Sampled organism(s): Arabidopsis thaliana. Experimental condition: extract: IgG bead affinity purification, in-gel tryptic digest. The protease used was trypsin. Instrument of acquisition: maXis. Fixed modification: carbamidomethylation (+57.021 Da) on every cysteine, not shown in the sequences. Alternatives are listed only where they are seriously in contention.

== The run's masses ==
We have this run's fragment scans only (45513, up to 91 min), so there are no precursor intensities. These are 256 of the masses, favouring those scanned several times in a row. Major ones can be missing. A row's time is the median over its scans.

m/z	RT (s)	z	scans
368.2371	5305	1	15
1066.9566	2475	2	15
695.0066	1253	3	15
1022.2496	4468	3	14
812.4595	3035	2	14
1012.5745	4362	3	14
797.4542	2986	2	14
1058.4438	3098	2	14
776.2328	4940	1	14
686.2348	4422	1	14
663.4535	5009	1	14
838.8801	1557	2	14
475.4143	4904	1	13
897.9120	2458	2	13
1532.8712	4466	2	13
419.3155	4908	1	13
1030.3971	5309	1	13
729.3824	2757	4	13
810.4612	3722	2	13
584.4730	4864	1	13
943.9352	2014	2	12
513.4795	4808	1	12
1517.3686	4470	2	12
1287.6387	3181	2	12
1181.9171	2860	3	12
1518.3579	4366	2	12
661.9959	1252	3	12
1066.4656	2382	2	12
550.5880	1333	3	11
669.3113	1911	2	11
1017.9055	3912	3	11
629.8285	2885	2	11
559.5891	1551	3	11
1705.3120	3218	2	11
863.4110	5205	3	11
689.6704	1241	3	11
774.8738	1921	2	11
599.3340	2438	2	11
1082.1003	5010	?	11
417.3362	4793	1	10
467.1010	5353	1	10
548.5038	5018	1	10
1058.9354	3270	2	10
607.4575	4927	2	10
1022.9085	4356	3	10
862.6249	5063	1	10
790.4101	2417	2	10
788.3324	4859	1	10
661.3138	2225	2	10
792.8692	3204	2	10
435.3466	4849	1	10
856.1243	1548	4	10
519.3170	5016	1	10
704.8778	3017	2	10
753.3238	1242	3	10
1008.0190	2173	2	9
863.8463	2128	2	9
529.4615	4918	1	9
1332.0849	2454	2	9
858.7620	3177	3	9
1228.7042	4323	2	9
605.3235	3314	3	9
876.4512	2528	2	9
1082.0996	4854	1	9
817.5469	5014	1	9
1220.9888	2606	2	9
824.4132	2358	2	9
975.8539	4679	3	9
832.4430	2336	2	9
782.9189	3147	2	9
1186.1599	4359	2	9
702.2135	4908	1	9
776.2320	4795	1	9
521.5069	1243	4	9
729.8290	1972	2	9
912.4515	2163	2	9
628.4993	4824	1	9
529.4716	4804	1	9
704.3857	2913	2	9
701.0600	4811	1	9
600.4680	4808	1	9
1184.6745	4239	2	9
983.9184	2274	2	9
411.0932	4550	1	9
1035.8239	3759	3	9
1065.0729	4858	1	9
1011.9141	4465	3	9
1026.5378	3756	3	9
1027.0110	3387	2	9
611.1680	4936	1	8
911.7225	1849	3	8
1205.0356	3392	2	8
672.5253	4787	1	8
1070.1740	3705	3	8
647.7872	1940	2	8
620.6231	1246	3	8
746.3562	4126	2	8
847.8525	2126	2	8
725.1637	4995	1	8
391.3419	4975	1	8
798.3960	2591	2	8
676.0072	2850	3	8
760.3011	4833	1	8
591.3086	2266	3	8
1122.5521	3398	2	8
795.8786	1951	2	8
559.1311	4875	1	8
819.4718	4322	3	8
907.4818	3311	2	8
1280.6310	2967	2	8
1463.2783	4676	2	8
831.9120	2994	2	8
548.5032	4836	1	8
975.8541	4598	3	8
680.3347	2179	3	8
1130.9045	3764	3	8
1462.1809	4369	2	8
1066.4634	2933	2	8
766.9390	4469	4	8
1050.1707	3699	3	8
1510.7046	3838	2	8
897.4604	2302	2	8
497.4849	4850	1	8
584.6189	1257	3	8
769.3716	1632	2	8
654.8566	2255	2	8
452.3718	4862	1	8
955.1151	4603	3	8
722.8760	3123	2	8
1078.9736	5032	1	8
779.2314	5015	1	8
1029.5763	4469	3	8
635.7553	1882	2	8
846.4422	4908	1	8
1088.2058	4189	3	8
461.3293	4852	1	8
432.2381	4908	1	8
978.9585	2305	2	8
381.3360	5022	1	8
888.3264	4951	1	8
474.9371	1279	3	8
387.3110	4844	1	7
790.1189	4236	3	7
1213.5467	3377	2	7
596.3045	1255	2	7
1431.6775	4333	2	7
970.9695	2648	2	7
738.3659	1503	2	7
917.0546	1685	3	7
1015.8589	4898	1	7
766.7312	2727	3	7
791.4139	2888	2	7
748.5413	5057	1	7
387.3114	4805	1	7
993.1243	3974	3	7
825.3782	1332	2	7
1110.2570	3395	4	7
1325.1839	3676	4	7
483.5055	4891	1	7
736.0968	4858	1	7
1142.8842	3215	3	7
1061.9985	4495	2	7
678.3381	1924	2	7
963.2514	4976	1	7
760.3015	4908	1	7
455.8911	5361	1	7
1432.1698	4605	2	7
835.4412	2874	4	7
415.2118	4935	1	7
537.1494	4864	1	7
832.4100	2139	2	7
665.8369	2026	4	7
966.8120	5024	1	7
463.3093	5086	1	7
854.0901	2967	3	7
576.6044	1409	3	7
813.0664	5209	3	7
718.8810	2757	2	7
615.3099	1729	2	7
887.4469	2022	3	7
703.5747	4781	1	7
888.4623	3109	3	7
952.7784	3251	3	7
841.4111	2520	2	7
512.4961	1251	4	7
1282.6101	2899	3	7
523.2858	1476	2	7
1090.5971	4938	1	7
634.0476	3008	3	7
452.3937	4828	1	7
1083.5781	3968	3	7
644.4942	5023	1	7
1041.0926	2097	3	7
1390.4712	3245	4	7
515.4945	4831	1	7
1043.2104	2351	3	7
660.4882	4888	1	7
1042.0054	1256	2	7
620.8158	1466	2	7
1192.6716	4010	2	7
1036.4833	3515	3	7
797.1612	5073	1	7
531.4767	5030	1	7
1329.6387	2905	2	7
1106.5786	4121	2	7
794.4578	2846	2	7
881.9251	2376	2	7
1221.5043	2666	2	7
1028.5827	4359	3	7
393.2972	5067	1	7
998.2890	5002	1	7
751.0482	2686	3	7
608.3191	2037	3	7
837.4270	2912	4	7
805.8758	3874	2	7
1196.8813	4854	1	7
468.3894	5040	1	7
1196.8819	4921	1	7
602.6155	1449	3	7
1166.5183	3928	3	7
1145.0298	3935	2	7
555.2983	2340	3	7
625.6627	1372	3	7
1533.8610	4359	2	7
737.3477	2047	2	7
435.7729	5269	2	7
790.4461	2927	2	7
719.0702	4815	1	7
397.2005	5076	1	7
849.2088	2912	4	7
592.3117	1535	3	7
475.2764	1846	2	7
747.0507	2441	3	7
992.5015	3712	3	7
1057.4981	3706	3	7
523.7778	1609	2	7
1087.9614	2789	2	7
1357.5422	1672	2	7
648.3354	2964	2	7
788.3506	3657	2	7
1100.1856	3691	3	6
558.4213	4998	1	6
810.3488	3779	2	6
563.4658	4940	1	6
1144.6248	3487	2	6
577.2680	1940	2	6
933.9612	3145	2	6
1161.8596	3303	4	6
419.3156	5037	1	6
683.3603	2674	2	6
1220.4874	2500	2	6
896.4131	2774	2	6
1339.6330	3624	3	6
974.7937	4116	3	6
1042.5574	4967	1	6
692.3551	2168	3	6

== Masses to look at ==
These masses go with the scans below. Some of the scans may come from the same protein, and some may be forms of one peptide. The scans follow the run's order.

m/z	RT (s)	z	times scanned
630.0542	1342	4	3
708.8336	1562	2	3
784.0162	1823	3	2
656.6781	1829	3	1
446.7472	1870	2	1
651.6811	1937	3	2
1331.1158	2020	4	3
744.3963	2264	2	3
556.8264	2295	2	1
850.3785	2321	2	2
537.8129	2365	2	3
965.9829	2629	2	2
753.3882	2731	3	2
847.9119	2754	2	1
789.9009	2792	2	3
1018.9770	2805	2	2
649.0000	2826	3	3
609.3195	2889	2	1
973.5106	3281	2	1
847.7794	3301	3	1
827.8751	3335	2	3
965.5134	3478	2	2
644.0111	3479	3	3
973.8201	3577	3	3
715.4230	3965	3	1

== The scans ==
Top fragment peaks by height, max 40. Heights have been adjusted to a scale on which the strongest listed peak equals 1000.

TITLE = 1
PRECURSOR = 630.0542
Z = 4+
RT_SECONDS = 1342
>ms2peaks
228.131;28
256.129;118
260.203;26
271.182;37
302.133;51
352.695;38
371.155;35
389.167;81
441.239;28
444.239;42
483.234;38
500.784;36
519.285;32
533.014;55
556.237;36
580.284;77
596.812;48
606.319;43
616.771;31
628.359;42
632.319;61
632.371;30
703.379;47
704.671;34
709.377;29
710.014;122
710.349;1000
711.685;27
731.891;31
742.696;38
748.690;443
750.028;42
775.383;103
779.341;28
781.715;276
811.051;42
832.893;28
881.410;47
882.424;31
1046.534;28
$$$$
Peak labels: 256.129 b3-H2O, 302.133 int. SVD, 371.155 b4-H2O, 389.167 b4, 483.234 int. DPNR, 519.285 y5, 580.284 int. PNRPD, 606.319 y6, 703.379 y7, 710.349 y21+++, 748.690 y22+++, 775.383 y16++, 781.715 y23+++, 832.893 y17++, 881.410 y18++
First choice: SSVDPNRPDSSSSRPGSTPSSSGLR
Certainty: probable
Source protein: T6D22.13 (At1g08050, Q9LN03)

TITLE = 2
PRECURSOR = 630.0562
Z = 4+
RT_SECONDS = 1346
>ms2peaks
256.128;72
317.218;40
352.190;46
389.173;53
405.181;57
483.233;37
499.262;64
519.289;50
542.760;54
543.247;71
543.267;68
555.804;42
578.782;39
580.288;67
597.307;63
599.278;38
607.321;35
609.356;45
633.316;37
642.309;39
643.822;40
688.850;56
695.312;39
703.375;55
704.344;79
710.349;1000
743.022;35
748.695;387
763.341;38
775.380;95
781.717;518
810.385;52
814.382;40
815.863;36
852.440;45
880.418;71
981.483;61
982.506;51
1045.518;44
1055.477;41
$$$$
The same precursor as scan 1 and at about the same time. The peaks in common include that scan's b4, y5, y7, y16++, y21+++, y22+++ and y23+++.
Peak labels: 256.128 b3-H2O, 352.190 y7++, 389.173 b4, 483.233 int. DPNR, 519.289 y5, 580.288 int. PNRPD, 703.375 y7, 710.349 y21+++, 748.695 y22+++, 775.380 y16++, 781.717 y23+++, 1045.518 y11, 1055.477 b10
First choice: SSVDPNRPDSSSSRPGSTPSSSGLR
Certainty: probable
Source protein: T6D22.13 (At1g08050, Q9LN03)

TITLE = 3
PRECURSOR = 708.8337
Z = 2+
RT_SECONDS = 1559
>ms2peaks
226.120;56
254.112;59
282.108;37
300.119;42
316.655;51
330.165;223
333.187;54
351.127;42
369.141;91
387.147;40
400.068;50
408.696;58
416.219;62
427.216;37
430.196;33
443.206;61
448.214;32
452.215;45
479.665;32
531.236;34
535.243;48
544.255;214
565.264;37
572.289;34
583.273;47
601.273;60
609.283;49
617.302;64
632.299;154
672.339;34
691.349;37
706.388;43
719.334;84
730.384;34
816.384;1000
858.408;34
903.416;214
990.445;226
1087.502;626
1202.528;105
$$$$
Peak labels: 282.108 int. DPS-H2O, 300.119 int. DPS, 330.165 b3, 333.187 y3, 408.696 y8++, 427.216 b4, 443.206 y9-H2O++, 448.214 y4, 452.215 y9++, 535.243 y5, 544.255 y11++, 583.273 b6-H2O, 632.299 y6, 719.334 y7, 816.384 y8, 903.416 y9, 990.445 y10, 1087.502 y11, 1202.528 y12
First choice: TLDPSSPSPSDASR
Certainty: secure
Source protein: T6D22.13 (At1g08050, Q9LN03)

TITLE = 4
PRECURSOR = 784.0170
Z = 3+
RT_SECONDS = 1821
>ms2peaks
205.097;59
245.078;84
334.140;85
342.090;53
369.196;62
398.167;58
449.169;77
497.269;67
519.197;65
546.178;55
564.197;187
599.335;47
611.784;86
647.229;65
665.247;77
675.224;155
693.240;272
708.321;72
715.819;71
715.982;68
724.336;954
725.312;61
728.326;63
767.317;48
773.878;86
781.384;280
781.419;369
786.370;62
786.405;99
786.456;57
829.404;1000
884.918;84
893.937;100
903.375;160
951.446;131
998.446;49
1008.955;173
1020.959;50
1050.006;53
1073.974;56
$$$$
Peak labels: 205.097 b2, 245.078 int. ED, 334.140 b3, 369.196 y3, 398.167 int. PQGD, 449.169 b4, 546.178 b5-H2O, 564.197 b5, 611.784 y11++, 665.247 a6, 675.224 b6-H2O, 693.240 b6, 708.321 y6, 715.819 y13-NH3++, 724.336 y13++, 829.404 y15++, 884.918 y16-H2O++, 893.937 y16++, 903.375 b8, 951.446 y17++, 1008.955 y18++
First choice: GFEDDEPLPQGDTQIHSDGHR
Certainty: probable
Source protein: T6D22.13 (At1g08050, Q9LN03)

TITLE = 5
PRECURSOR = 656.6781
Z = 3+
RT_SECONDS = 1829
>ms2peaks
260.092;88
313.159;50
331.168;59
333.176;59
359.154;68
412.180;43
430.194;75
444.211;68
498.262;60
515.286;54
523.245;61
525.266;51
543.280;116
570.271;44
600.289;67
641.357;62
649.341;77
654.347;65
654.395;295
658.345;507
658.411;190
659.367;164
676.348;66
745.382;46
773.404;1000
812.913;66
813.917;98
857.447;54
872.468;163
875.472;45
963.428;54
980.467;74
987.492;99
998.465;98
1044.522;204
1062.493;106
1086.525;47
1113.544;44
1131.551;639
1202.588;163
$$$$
Peak labels: 658.345 y5-NH3, 745.382 y13++, 813.917 y14++, 875.472 y7, 980.467 b9
First choice: EIVHVESGELSIQRPM(ox)K
Certainty: probable
Source protein: T6D22.13 (At1g08050, Q9LN03)

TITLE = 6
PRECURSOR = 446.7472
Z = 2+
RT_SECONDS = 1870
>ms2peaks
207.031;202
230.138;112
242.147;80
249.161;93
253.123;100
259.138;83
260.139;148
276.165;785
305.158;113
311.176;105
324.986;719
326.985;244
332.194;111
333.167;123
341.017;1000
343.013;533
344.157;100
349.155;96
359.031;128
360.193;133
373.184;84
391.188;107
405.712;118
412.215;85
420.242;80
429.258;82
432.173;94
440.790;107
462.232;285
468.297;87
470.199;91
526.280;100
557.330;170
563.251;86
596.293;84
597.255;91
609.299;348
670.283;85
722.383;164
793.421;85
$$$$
Peak labels: 259.138 y2-NH3, 276.165 y2, 305.158 y5++, 373.184 y3-H2O, 391.188 y3, 462.232 y4, 609.299 y5, 722.383 y6, 793.421 y7
First choice: VAIFADTR
Certainty: secure
Source protein: Long chain acyl-CoA synthetase 9, chloroplastic (LACS9, Q9CAP8)

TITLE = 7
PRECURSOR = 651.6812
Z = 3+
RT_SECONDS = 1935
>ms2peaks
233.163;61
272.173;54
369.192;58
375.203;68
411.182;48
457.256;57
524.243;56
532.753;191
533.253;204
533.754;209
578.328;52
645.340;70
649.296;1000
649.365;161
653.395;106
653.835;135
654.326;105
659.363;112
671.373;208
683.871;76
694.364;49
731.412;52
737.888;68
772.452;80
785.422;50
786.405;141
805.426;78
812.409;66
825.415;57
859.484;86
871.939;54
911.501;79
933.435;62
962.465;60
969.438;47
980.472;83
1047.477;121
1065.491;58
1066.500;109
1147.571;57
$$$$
Peak labels: 375.203 y3, 578.328 b5, 645.340 p-H2O+++, 659.363 y5, 772.452 y6, 859.484 y7, 962.465 b9-H2O, 980.472 b9
First choice: EIVHVESGELSIQRPMK as its M+1 isotope
Certainty: probable
Source protein: T6D22.13 (At1g08050, Q9LN03)

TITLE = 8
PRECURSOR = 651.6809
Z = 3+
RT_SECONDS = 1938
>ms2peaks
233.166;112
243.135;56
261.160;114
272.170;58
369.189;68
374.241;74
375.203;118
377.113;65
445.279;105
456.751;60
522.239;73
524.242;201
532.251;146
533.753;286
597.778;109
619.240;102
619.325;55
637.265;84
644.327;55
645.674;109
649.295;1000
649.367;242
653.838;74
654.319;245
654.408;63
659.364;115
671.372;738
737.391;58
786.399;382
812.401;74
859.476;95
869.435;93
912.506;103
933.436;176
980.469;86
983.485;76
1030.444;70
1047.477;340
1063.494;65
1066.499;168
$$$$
Peak labels: 243.135 b2, 375.203 y3, 645.674 p-NH3+++, 659.364 y5, 737.391 y13++, 859.476 y7, 980.469 b9
First choice: EIVHVESGELSIQRPMK as its M+1 isotope
Certainty: favoured
Source protein: T6D22.13 (At1g08050, Q9LN03), if the peptide is right

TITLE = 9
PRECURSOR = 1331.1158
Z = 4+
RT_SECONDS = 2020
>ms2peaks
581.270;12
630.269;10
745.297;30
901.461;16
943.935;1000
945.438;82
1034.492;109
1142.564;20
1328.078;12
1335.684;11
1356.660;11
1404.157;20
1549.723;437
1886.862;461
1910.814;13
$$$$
Peak labels: no assignments
First choice: unidentified

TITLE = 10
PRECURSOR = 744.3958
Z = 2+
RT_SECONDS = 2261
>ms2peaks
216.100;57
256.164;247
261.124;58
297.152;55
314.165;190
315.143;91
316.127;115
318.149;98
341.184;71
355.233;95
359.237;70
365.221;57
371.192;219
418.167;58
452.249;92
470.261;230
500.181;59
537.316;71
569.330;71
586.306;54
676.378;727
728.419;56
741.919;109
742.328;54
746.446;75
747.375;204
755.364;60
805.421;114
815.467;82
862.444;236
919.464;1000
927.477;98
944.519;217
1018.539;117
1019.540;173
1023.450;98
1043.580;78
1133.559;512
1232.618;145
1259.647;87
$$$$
Peak labels: 256.164 b3, 355.233 b4, 359.237 y3, 371.192 int. VDVG, 452.249 b5-H2O, 470.261 b5, 569.330 b6, 676.378 y6, 805.421 y7, 862.444 y8, 919.464 y9, 1018.539 y10, 1133.559 y11, 1232.618 y12
First choice: GVVVDVGGEPGYAIR
Certainty: secure
Source protein: Long chain acyl-CoA synthetase 9, chloroplastic (LACS9, Q9CAP8)

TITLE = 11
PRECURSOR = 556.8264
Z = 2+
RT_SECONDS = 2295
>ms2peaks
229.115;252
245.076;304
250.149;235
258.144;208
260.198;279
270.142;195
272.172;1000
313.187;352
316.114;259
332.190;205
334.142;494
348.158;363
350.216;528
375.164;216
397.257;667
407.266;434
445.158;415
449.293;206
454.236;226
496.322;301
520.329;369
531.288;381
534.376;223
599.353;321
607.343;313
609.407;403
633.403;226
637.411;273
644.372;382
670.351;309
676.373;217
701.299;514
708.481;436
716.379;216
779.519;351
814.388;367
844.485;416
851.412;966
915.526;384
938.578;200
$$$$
Peak labels: 260.198 y2, 334.142 b3, 397.257 y3, 449.293 int. VLVH, 496.322 y4, 609.407 y5, 708.481 y6, 779.519 y7
First choice: ADFAVLVHLK
Certainty: secure
Source protein: T6D22.13 (At1g08050, Q9LN03)

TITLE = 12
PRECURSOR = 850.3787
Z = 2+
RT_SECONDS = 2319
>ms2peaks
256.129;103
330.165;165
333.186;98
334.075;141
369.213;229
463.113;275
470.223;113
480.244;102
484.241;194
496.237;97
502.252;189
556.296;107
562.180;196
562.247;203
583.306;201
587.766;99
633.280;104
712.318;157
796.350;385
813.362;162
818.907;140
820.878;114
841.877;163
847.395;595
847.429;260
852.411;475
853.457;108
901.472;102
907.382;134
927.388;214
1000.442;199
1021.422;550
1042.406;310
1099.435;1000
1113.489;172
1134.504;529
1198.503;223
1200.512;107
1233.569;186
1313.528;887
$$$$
Peak labels: 256.129 b3-H2O, 330.165 int. TID, 369.213 b4-H2O, 484.241 b5-H2O, 502.252 b5, 562.247 y4, 583.306 b6-H2O, 633.280 y5, 796.350 y6, 927.388 y7, 1042.406 y8, 1099.435 y9, 1198.503 y10, 1313.528 y11
First choice: TATIDVGDMYAEEER
Certainty: secure
Source protein: T6D22.13 (At1g08050, Q9LN03)

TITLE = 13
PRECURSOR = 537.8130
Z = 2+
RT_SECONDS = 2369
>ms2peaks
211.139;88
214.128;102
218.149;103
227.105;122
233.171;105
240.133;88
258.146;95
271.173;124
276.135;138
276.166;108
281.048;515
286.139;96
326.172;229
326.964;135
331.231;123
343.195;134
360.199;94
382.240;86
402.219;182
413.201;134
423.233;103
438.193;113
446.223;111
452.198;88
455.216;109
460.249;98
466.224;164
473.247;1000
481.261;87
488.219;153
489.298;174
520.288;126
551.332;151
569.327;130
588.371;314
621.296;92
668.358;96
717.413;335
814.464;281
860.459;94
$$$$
Peak labels: 218.149 y2, 240.133 int. VSA-H2O, 258.146 int. VSA, 326.172 int. PEV, 331.231 y3, 343.195 int. SALA, 413.201 int. PEVS, 489.298 y5, 588.371 y6, 717.413 y7, 814.464 y8
First choice: LFPEVSALAK
Certainty: secure
Source protein: T6D22.13 (At1g08050, Q9LN03)

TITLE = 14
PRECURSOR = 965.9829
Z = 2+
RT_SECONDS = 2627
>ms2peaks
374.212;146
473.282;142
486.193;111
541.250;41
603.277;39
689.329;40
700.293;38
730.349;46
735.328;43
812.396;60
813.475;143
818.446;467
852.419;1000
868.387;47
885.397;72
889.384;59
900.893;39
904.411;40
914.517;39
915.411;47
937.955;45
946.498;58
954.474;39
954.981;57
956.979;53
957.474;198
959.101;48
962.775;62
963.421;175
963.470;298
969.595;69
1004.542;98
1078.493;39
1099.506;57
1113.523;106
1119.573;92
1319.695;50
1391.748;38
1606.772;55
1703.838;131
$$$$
Peak labels: 374.212 y3, 473.282 y4, 700.293 int. PLCDVD, 812.396 b7, 818.446 y7, 852.419 y15++, 956.979 p-H2O++, 957.474 p-NH3++, 1004.542 y9, 1113.523 b10, 1119.573 y10, 1606.772 y14, 1703.838 y15
First choice: QVPLCDVDSVPTFVAQR
Certainty: probable
Source protein: T6D22.13 (At1g08050, Q9LN03)

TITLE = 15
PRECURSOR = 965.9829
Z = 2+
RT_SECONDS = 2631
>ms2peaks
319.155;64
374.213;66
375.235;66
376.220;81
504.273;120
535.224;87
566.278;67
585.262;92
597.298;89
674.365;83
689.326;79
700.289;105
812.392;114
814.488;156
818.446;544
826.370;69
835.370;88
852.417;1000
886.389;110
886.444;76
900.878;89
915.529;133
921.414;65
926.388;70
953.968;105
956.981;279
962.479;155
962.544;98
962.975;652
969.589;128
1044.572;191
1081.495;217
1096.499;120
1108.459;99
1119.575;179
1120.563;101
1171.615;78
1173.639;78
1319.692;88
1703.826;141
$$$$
The same precursor as scan 14 and at about the same time. Recurring here: scan 14's b7, y3, y7, y10, y15 and y15++.
Peak labels: 374.213 y3, 585.262 int. PLCDV, 700.289 int. PLCDVD, 812.392 b7, 818.446 y7, 852.417 y15++, 956.981 p-H2O++, 1096.499 b10-NH3, 1119.575 y10, 1703.826 y15
First choice: QVPLCDVDSVPTFVAQR
Certainty: probable
Source protein: T6D22.13 (At1g08050, Q9LN03)

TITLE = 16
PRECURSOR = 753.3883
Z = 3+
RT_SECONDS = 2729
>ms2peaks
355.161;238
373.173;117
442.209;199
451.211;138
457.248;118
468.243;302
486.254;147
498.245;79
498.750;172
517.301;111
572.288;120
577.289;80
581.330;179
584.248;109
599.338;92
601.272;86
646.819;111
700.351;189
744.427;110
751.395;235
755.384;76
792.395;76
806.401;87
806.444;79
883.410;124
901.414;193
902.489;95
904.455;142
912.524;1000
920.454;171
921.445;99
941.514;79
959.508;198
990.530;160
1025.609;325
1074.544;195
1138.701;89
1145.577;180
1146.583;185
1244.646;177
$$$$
Peak labels: 517.301 y5, 584.248 b6-NH3, 601.272 b6, 700.351 b7, 744.427 y7, 883.410 b9-H2O, 901.414 b9, 902.489 y9, 941.514 y10-H2O, 959.508 y10, 1074.544 y11, 1145.577 y12, 1146.583 y12 isotope, 1244.646 y13
First choice: QAAMQAVNSLVADGGTNIAEGLK
Certainty: probable
Source protein: T6D22.13 (At1g08050, Q9LN03)

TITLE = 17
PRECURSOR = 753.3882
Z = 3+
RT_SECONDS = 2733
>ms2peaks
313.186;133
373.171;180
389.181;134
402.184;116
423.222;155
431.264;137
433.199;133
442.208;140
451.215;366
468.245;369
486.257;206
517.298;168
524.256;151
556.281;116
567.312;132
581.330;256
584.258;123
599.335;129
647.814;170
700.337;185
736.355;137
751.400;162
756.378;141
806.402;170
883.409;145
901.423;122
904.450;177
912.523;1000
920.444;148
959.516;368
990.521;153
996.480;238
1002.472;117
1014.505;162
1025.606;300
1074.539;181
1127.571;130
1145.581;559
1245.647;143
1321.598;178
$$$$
Same precursor as scan 16 and at about the same time. Shared peaks include that scan's b7, b9, y5, y10, y11 and y12.
Peak labels: 402.184 b4, 517.298 y5, 584.258 b6-NH3, 700.337 b7, 883.409 b9-H2O, 901.423 b9, 959.516 y10, 996.480 b10-H2O, 1014.505 b10, 1074.539 y11, 1127.571 y12-H2O, 1145.581 y12
First choice: QAAMQAVNSLVADGGTNIAEGLK
Certainty: probable
Source protein: T6D22.13 (At1g08050, Q9LN03)

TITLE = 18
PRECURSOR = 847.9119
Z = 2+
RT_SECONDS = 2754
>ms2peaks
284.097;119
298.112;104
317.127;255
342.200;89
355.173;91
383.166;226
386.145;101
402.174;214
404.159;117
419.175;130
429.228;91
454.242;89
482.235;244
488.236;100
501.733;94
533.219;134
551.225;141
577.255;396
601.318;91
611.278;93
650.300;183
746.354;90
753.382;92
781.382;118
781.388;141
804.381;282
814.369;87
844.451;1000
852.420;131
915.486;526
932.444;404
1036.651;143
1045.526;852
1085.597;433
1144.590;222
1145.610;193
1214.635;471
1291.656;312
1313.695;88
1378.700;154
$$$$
Peak labels: 317.127 b3, 386.145 b4-H2O, 404.159 b4, 533.219 b5-H2O, 551.225 b5, 577.255 y5, 650.300 b6, 746.354 b7-NH3, 804.381 y7, 932.444 y8, 1045.526 y9, 1144.590 y10, 1291.656 y11, 1378.700 y12
First choice: NAMSFVIQNLGETDR
Certainty: secure
Source protein: T6D22.13 (At1g08050, Q9LN03)

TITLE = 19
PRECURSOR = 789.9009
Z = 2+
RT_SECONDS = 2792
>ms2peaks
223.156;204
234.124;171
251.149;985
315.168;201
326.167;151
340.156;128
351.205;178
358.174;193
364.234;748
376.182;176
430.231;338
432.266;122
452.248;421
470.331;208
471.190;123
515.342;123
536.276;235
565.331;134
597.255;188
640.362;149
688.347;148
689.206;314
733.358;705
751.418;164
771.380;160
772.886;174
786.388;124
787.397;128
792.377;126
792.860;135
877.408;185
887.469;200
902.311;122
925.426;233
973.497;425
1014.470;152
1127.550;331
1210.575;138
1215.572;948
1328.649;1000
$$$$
Peak labels: 223.156 a2, 251.149 b2, 351.205 y3, 364.234 b3, 452.248 y4, 536.276 b5, 565.331 y5, 688.347 b11++, 733.358 y12++, 751.418 y6, 1014.470 b8, 1127.550 b9, 1210.575 b10-H2O, 1215.572 y10, 1328.649 y11
First choice: LHLGDYEWLTFGK
Certainty: secure
Source protein: Long chain acyl-CoA synthetase 9, chloroplastic (LACS9, Q9CAP8)

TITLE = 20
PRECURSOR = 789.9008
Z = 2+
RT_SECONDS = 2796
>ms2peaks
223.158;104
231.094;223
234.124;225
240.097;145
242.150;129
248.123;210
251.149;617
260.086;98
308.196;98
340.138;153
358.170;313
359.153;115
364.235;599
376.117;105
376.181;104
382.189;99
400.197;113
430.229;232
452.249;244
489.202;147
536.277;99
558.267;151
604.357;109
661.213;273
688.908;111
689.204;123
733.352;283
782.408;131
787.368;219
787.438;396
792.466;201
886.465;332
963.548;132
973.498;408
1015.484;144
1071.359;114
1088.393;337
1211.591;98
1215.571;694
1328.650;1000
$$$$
Same precursor as scan 19 and at about the same time. Recurring here: scan 19's b2, b3, b5, y4, y10, y11 and y12++.
Peak labels: 223.158 a2, 251.149 b2, 364.235 b3, 452.249 y4, 536.277 b5, 733.352 y12++, 1215.571 y10, 1328.650 y11
First choice: LHLGDYEWLTFGK
Certainty: probable
Source protein: Long chain acyl-CoA synthetase 9, chloroplastic (LACS9, Q9CAP8)

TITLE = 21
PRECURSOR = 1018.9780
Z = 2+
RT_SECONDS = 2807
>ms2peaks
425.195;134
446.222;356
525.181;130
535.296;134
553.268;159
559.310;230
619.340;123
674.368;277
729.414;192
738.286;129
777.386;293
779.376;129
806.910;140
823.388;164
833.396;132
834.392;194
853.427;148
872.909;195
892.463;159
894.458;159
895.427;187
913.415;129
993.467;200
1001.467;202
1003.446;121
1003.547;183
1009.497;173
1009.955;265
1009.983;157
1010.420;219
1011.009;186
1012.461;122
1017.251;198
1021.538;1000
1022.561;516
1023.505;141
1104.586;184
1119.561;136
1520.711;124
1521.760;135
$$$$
Peak labels: 425.195 b4-NH3, 446.222 y4, 559.310 y5, 729.414 y7, 1009.983 p-H2O++
First choice: QEAIDSEVECFGILPDSK
Certainty: uncertain
Source protein: Geranylgeranyl transferase type-2 subunit alpha 1 (RGTA1, Q8VYB7), if the peptide is right

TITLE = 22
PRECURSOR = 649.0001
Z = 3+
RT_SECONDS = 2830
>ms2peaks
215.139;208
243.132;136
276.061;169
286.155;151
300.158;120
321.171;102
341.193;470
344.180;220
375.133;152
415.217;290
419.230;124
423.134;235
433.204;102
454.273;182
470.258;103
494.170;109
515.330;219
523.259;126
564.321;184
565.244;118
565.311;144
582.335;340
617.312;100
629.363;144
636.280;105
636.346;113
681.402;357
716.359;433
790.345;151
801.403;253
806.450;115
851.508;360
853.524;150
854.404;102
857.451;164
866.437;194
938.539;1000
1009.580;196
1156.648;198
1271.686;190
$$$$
Peak labels: 215.139 b2, 243.132 int. LE, 341.193 y3, 344.180 b3, 375.133 int. VCD, 415.217 b4, 423.134 int. CDF, 454.273 y4, 494.170 int. CDFA, 565.311 y5-NH3, 582.335 y5, 636.346 y12++, 681.402 y6, 716.359 y13++, 801.403 y15++, 851.508 y8, 938.539 y9, 1009.580 y10, 1156.648 y11, 1271.686 y12
First choice: TLEAVCDFASGLVQIGHK
Certainty: secure
Source protein: Long chain acyl-CoA synthetase 9, chloroplastic (LACS9, Q9CAP8)

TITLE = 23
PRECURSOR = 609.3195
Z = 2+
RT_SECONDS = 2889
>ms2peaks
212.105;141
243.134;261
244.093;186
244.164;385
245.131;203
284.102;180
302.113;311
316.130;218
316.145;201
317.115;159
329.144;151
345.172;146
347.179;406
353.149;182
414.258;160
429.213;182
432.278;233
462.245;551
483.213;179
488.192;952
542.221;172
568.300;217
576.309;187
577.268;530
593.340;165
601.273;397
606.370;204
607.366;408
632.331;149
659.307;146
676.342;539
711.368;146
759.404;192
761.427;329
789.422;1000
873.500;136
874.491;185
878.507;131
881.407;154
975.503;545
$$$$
Peak labels: 243.134 b2, 429.213 b3, 462.245 y3, 577.268 y4, 659.307 y5-NH3, 676.342 y5, 789.422 y6, 975.503 y7
First choice: IEWLVDTWR
Certainty: secure
Source protein: Protein kinase and PP2C-like domain-containing protein (At2g40860/At2g40870, Q940A2)

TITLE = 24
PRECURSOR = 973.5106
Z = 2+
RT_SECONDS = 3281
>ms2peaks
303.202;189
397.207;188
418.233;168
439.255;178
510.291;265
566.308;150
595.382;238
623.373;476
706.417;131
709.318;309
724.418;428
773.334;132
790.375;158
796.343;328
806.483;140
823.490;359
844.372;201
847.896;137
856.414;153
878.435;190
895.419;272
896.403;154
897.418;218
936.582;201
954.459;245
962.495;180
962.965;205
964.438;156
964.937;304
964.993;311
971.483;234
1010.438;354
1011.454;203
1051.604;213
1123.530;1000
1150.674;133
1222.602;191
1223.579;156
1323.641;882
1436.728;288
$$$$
Peak labels: 303.202 y3, 397.207 b4, 418.233 y4, 439.255 int. PLDL, 510.291 b5, 595.382 a6, 623.373 b6, 706.417 b7-H2O, 709.318 y7, 724.418 b7, 796.343 y8, 823.490 b8, 895.419 y9, 936.582 b9, 964.993 p-NH3++, 1010.438 y10, 1051.604 b10, 1123.530 y11, 1150.674 b11, 1222.602 y12, 1323.641 y13, 1436.728 y14
First choice: APLDLITVLDVSGSM(ox)DGVK
Certainty: secure
Source protein: T6D22.13 (At1g08050, Q9LN03)

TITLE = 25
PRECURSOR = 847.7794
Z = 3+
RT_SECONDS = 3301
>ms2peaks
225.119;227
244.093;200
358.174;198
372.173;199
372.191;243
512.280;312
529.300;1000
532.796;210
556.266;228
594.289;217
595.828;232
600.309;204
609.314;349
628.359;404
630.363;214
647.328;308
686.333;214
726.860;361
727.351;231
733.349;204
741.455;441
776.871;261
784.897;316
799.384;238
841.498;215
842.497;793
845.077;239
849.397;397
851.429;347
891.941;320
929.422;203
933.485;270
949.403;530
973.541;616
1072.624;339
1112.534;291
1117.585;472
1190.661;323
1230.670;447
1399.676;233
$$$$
Peak labels: 512.280 y5-NH3, 529.300 y5, 556.266 b11++, 628.359 y6, 647.328 b13-H2O++, 726.860 b15-NH3++, 741.455 y7, 784.897 b16++, 842.497 y8, 891.941 b18-H2O++, 973.541 y9, 1072.624 y10, 1230.670 y12
First choice: GVMMTHGNVLATVSAVMTIVPDLGK
Certainty: probable
Source protein: Long chain acyl-CoA synthetase 9, chloroplastic (LACS9, Q9CAP8)

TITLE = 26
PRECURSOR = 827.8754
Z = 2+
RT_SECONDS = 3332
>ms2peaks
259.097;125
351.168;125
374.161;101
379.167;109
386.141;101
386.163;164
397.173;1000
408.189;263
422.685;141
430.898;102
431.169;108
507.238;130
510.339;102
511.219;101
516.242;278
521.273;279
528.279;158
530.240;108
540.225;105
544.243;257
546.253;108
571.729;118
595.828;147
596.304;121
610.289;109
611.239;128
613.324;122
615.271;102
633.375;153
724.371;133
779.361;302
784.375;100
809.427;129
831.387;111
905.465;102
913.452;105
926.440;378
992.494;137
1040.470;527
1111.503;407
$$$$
Peak labels: 379.167 b4-H2O, 397.173 b4, 408.189 y3, 516.242 a5, 521.273 y4, 544.243 b5, 615.271 b6, 779.361 y6, 926.440 y7, 1040.470 y8, 1111.503 y9
First choice: (pyro)-QGIDFANFEELCTK
Certainty: secure
Source protein: Long chain acyl-CoA synthetase 9, chloroplastic (LACS9, Q9CAP8)

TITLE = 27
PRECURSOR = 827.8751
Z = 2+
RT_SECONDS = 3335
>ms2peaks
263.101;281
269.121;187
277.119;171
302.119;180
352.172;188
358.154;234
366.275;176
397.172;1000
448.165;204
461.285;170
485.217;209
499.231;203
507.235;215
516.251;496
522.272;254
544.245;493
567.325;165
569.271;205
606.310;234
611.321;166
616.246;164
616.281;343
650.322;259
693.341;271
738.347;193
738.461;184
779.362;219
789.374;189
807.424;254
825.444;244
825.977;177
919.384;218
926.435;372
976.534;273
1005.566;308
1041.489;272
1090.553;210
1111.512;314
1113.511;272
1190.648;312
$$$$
Same precursor as scan 26 and at about the same time. Recurring here: scan 26's b4, b5, y6, y7 and y9.
Peak labels: 397.172 b4, 516.251 a5, 544.245 b5, 650.322 y5, 779.362 y6, 926.435 y7, 1111.512 y9
First choice: (pyro)-QGIDFANFEELCTK
Certainty: probable
Source protein: Long chain acyl-CoA synthetase 9, chloroplastic (LACS9, Q9CAP8)

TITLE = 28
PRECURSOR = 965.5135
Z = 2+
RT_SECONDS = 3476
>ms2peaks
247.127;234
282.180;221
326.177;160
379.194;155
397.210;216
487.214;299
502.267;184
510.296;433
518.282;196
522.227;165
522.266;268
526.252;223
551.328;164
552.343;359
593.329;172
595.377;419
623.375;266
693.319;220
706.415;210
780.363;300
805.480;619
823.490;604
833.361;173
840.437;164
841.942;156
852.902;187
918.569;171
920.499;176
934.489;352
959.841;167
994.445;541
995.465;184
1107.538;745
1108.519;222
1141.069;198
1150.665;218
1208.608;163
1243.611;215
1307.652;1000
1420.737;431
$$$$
Compared with scan 24, the neutral mass is about 15.99 Da lighter. Recurring here: scan 24's b4, b5, b6, b8 and b11. Moved by the same mass: that scan's y7 to 693.319, y8 to 780.363, y10 to 994.445, y11 to 1107.538, y13 to 1307.652.
Peak labels: 282.180 b3, 379.194 b4-H2O, 397.210 b4, 510.296 b5, 595.377 a6, 623.375 b6, 693.319 y7, 706.415 b7-H2O, 780.363 y8, 805.480 b8-H2O, 823.490 b8, 918.569 b9-H2O, 994.445 y10, 1107.538 y11, 1150.665 b11, 1307.652 y13, 1420.737 y14
First choice: APLDLITVLDVSGSMDGVK
Certainty: probable
Source protein: T6D22.13 (At1g08050, Q9LN03)

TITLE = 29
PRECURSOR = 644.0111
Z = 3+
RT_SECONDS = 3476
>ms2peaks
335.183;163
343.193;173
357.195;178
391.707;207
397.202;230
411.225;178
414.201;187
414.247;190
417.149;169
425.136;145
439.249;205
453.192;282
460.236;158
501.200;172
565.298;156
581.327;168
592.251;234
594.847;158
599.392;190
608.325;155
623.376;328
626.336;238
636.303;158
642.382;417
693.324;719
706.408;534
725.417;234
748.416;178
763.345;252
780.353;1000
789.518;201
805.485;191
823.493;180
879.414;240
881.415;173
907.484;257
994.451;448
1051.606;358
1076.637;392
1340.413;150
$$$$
The same neutral mass as scan 28, in a different charge state and at about the same time. Shared peaks include scan 28's b6, b8, y7, y8 and y10.
Peak labels: 623.376 b6, 636.303 y6, 693.324 y7, 706.408 b7-H2O, 780.353 y8, 805.485 b8-H2O, 823.493 b8, 879.414 y9, 994.451 y10, 1051.606 b10
First choice: APLDLITVLDVSGSMDGVK
Certainty: probable
Source protein: T6D22.13 (At1g08050, Q9LN03)

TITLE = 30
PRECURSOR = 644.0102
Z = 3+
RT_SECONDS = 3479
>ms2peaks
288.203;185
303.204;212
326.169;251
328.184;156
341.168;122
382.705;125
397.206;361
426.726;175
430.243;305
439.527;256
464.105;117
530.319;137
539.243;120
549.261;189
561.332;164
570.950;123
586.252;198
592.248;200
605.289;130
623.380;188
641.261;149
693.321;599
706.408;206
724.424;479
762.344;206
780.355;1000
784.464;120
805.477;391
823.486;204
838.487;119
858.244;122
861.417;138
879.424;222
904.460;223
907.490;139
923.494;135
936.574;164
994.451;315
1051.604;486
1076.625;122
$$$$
The same precursor as scan 29 and at about the same time. Recurring here: scan 29's b6, b8, b10, y7, y8, y9 and y10.
Peak labels: 303.204 y3, 326.169 int. PLD, 328.184 int. VLD, 397.206 b4, 549.261 y5, 623.380 b6, 693.321 y7, 706.408 b7-H2O, 724.424 b7, 762.344 y8-H2O, 780.355 y8, 805.477 b8-H2O, 823.486 b8, 861.417 y9-H2O, 879.424 y9, 936.574 b9, 994.451 y10, 1051.604 b10
First choice: APLDLITVLDVSGSMDGVK
Certainty: secure
Source protein: T6D22.13 (At1g08050, Q9LN03)

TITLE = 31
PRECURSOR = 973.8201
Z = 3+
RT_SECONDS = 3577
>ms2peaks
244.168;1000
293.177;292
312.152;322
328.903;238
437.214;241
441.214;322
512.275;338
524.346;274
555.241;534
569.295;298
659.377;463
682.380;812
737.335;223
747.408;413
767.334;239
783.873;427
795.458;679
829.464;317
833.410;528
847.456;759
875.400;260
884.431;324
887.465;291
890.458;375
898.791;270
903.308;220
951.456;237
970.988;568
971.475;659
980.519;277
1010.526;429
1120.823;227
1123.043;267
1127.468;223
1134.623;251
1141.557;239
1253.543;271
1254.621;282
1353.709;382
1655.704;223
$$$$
Peak labels: 244.168 y2, 555.241 b5, 659.377 y7, 847.456 y9, 890.458 y18-NH3++, 1010.526 y10, 1141.557 y11, 1254.621 y12, 1353.709 y13
First choice: ENPVDPNFPLSADVAVIMYTSGSTGLPK
Certainty: probable
Source protein: Long chain acyl-CoA synthetase 9, chloroplastic (LACS9, Q9CAP8)

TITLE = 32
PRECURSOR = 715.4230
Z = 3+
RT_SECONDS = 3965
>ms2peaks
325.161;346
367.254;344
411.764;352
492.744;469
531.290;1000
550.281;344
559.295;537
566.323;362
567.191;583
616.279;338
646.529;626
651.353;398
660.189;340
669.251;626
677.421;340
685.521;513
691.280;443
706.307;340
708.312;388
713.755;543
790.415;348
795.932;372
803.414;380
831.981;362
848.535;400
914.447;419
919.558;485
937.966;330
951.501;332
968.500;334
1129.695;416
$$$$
Peak labels: 803.414 b8, 848.535 y7, 919.558 y8, 1129.695 y10
First choice: MIPYAAGVIVPLALTFLVQK
Certainty: uncertain
Source protein: Long chain acyl-CoA synthetase 9, chloroplastic (LACS9, Q9CAP8), if the peptide is right

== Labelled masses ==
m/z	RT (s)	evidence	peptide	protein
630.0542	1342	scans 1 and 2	SSVDPNRPDSSSSRPGSTPSSSGLR	T6D22.13 (Q9LN03)
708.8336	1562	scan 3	TLDPSSPSPSDASR	T6D22.13 (Q9LN03)
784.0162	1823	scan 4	GFEDDEPLPQGDTQIHSDGHR	T6D22.13 (Q9LN03)
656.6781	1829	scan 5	EIVHVESGELSIQRPM(ox)K	T6D22.13 (Q9LN03)
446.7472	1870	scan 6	VAIFADTR	LACS9
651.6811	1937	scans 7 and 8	EIVHVESGELSIQRPMK as its M+1 isotope	T6D22.13 (Q9LN03)
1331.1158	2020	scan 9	unassigned	-
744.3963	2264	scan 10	GVVVDVGGEPGYAIR	LACS9
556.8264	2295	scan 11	ADFAVLVHLK	T6D22.13 (Q9LN03)
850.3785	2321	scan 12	TATIDVGDMYAEEER	T6D22.13 (Q9LN03)
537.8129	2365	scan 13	LFPEVSALAK	T6D22.13 (Q9LN03)
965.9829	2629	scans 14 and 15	QVPLCDVDSVPTFVAQR	T6D22.13 (Q9LN03)
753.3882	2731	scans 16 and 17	QAAMQAVNSLVADGGTNIAEGLK	T6D22.13 (Q9LN03)
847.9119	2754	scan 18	NAMSFVIQNLGETDR	T6D22.13 (Q9LN03)
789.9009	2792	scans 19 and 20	LHLGDYEWLTFGK	LACS9
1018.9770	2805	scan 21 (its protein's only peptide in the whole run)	QEAIDSEVECFGILPDSK (uncertain)	RGTA1, if the peptide is right (rests on one peptide)
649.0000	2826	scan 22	TLEAVCDFASGLVQIGHK	LACS9
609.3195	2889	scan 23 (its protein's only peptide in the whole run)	IEWLVDTWR	At2g40860/At2g40870 (rests on one peptide)
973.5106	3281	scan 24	APLDLITVLDVSGSM(ox)DGVK	T6D22.13 (Q9LN03)
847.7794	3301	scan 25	GVMMTHGNVLATVSAVMTIVPDLGK	LACS9
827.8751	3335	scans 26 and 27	(pyro)-QGIDFANFEELCTK	LACS9
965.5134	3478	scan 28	APLDLITVLDVSGSMDGVK	T6D22.13 (Q9LN03)
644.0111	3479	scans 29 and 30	APLDLITVLDVSGSMDGVK	T6D22.13 (Q9LN03)
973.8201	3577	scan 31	ENPVDPNFPLSADVAVIMYTSGSTGLPK	LACS9
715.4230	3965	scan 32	MIPYAAGVIVPLALTFLVQK (uncertain)	LACS9, if the peptide is right

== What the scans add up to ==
- Scans 1, 2, 3, 4, 5, 7, 11, 12, 13, 14, 15, 16, 17, 18, 24, 28, 29 and 30: 11 peptides of T6D22.13 (At1g08050, Q9LN03). These scans cover residues 25-63, 118-155, 165-174, 179-188, 201-219, 225-239, 264-286, 424-438 and 475-491 of its 641 residues. Scan 8 may belong here too.
- Scans 6, 10, 19, 20, 22, 25, 26, 27 and 31: 7 peptides of Long chain acyl-CoA synthetase 9, chloroplastic (LACS9, Q9CAP8). These scans cover residues 28-42, 99-129, 134-141, 234-286 and 611-624 of its 691 residues. Scan 32 may belong here too.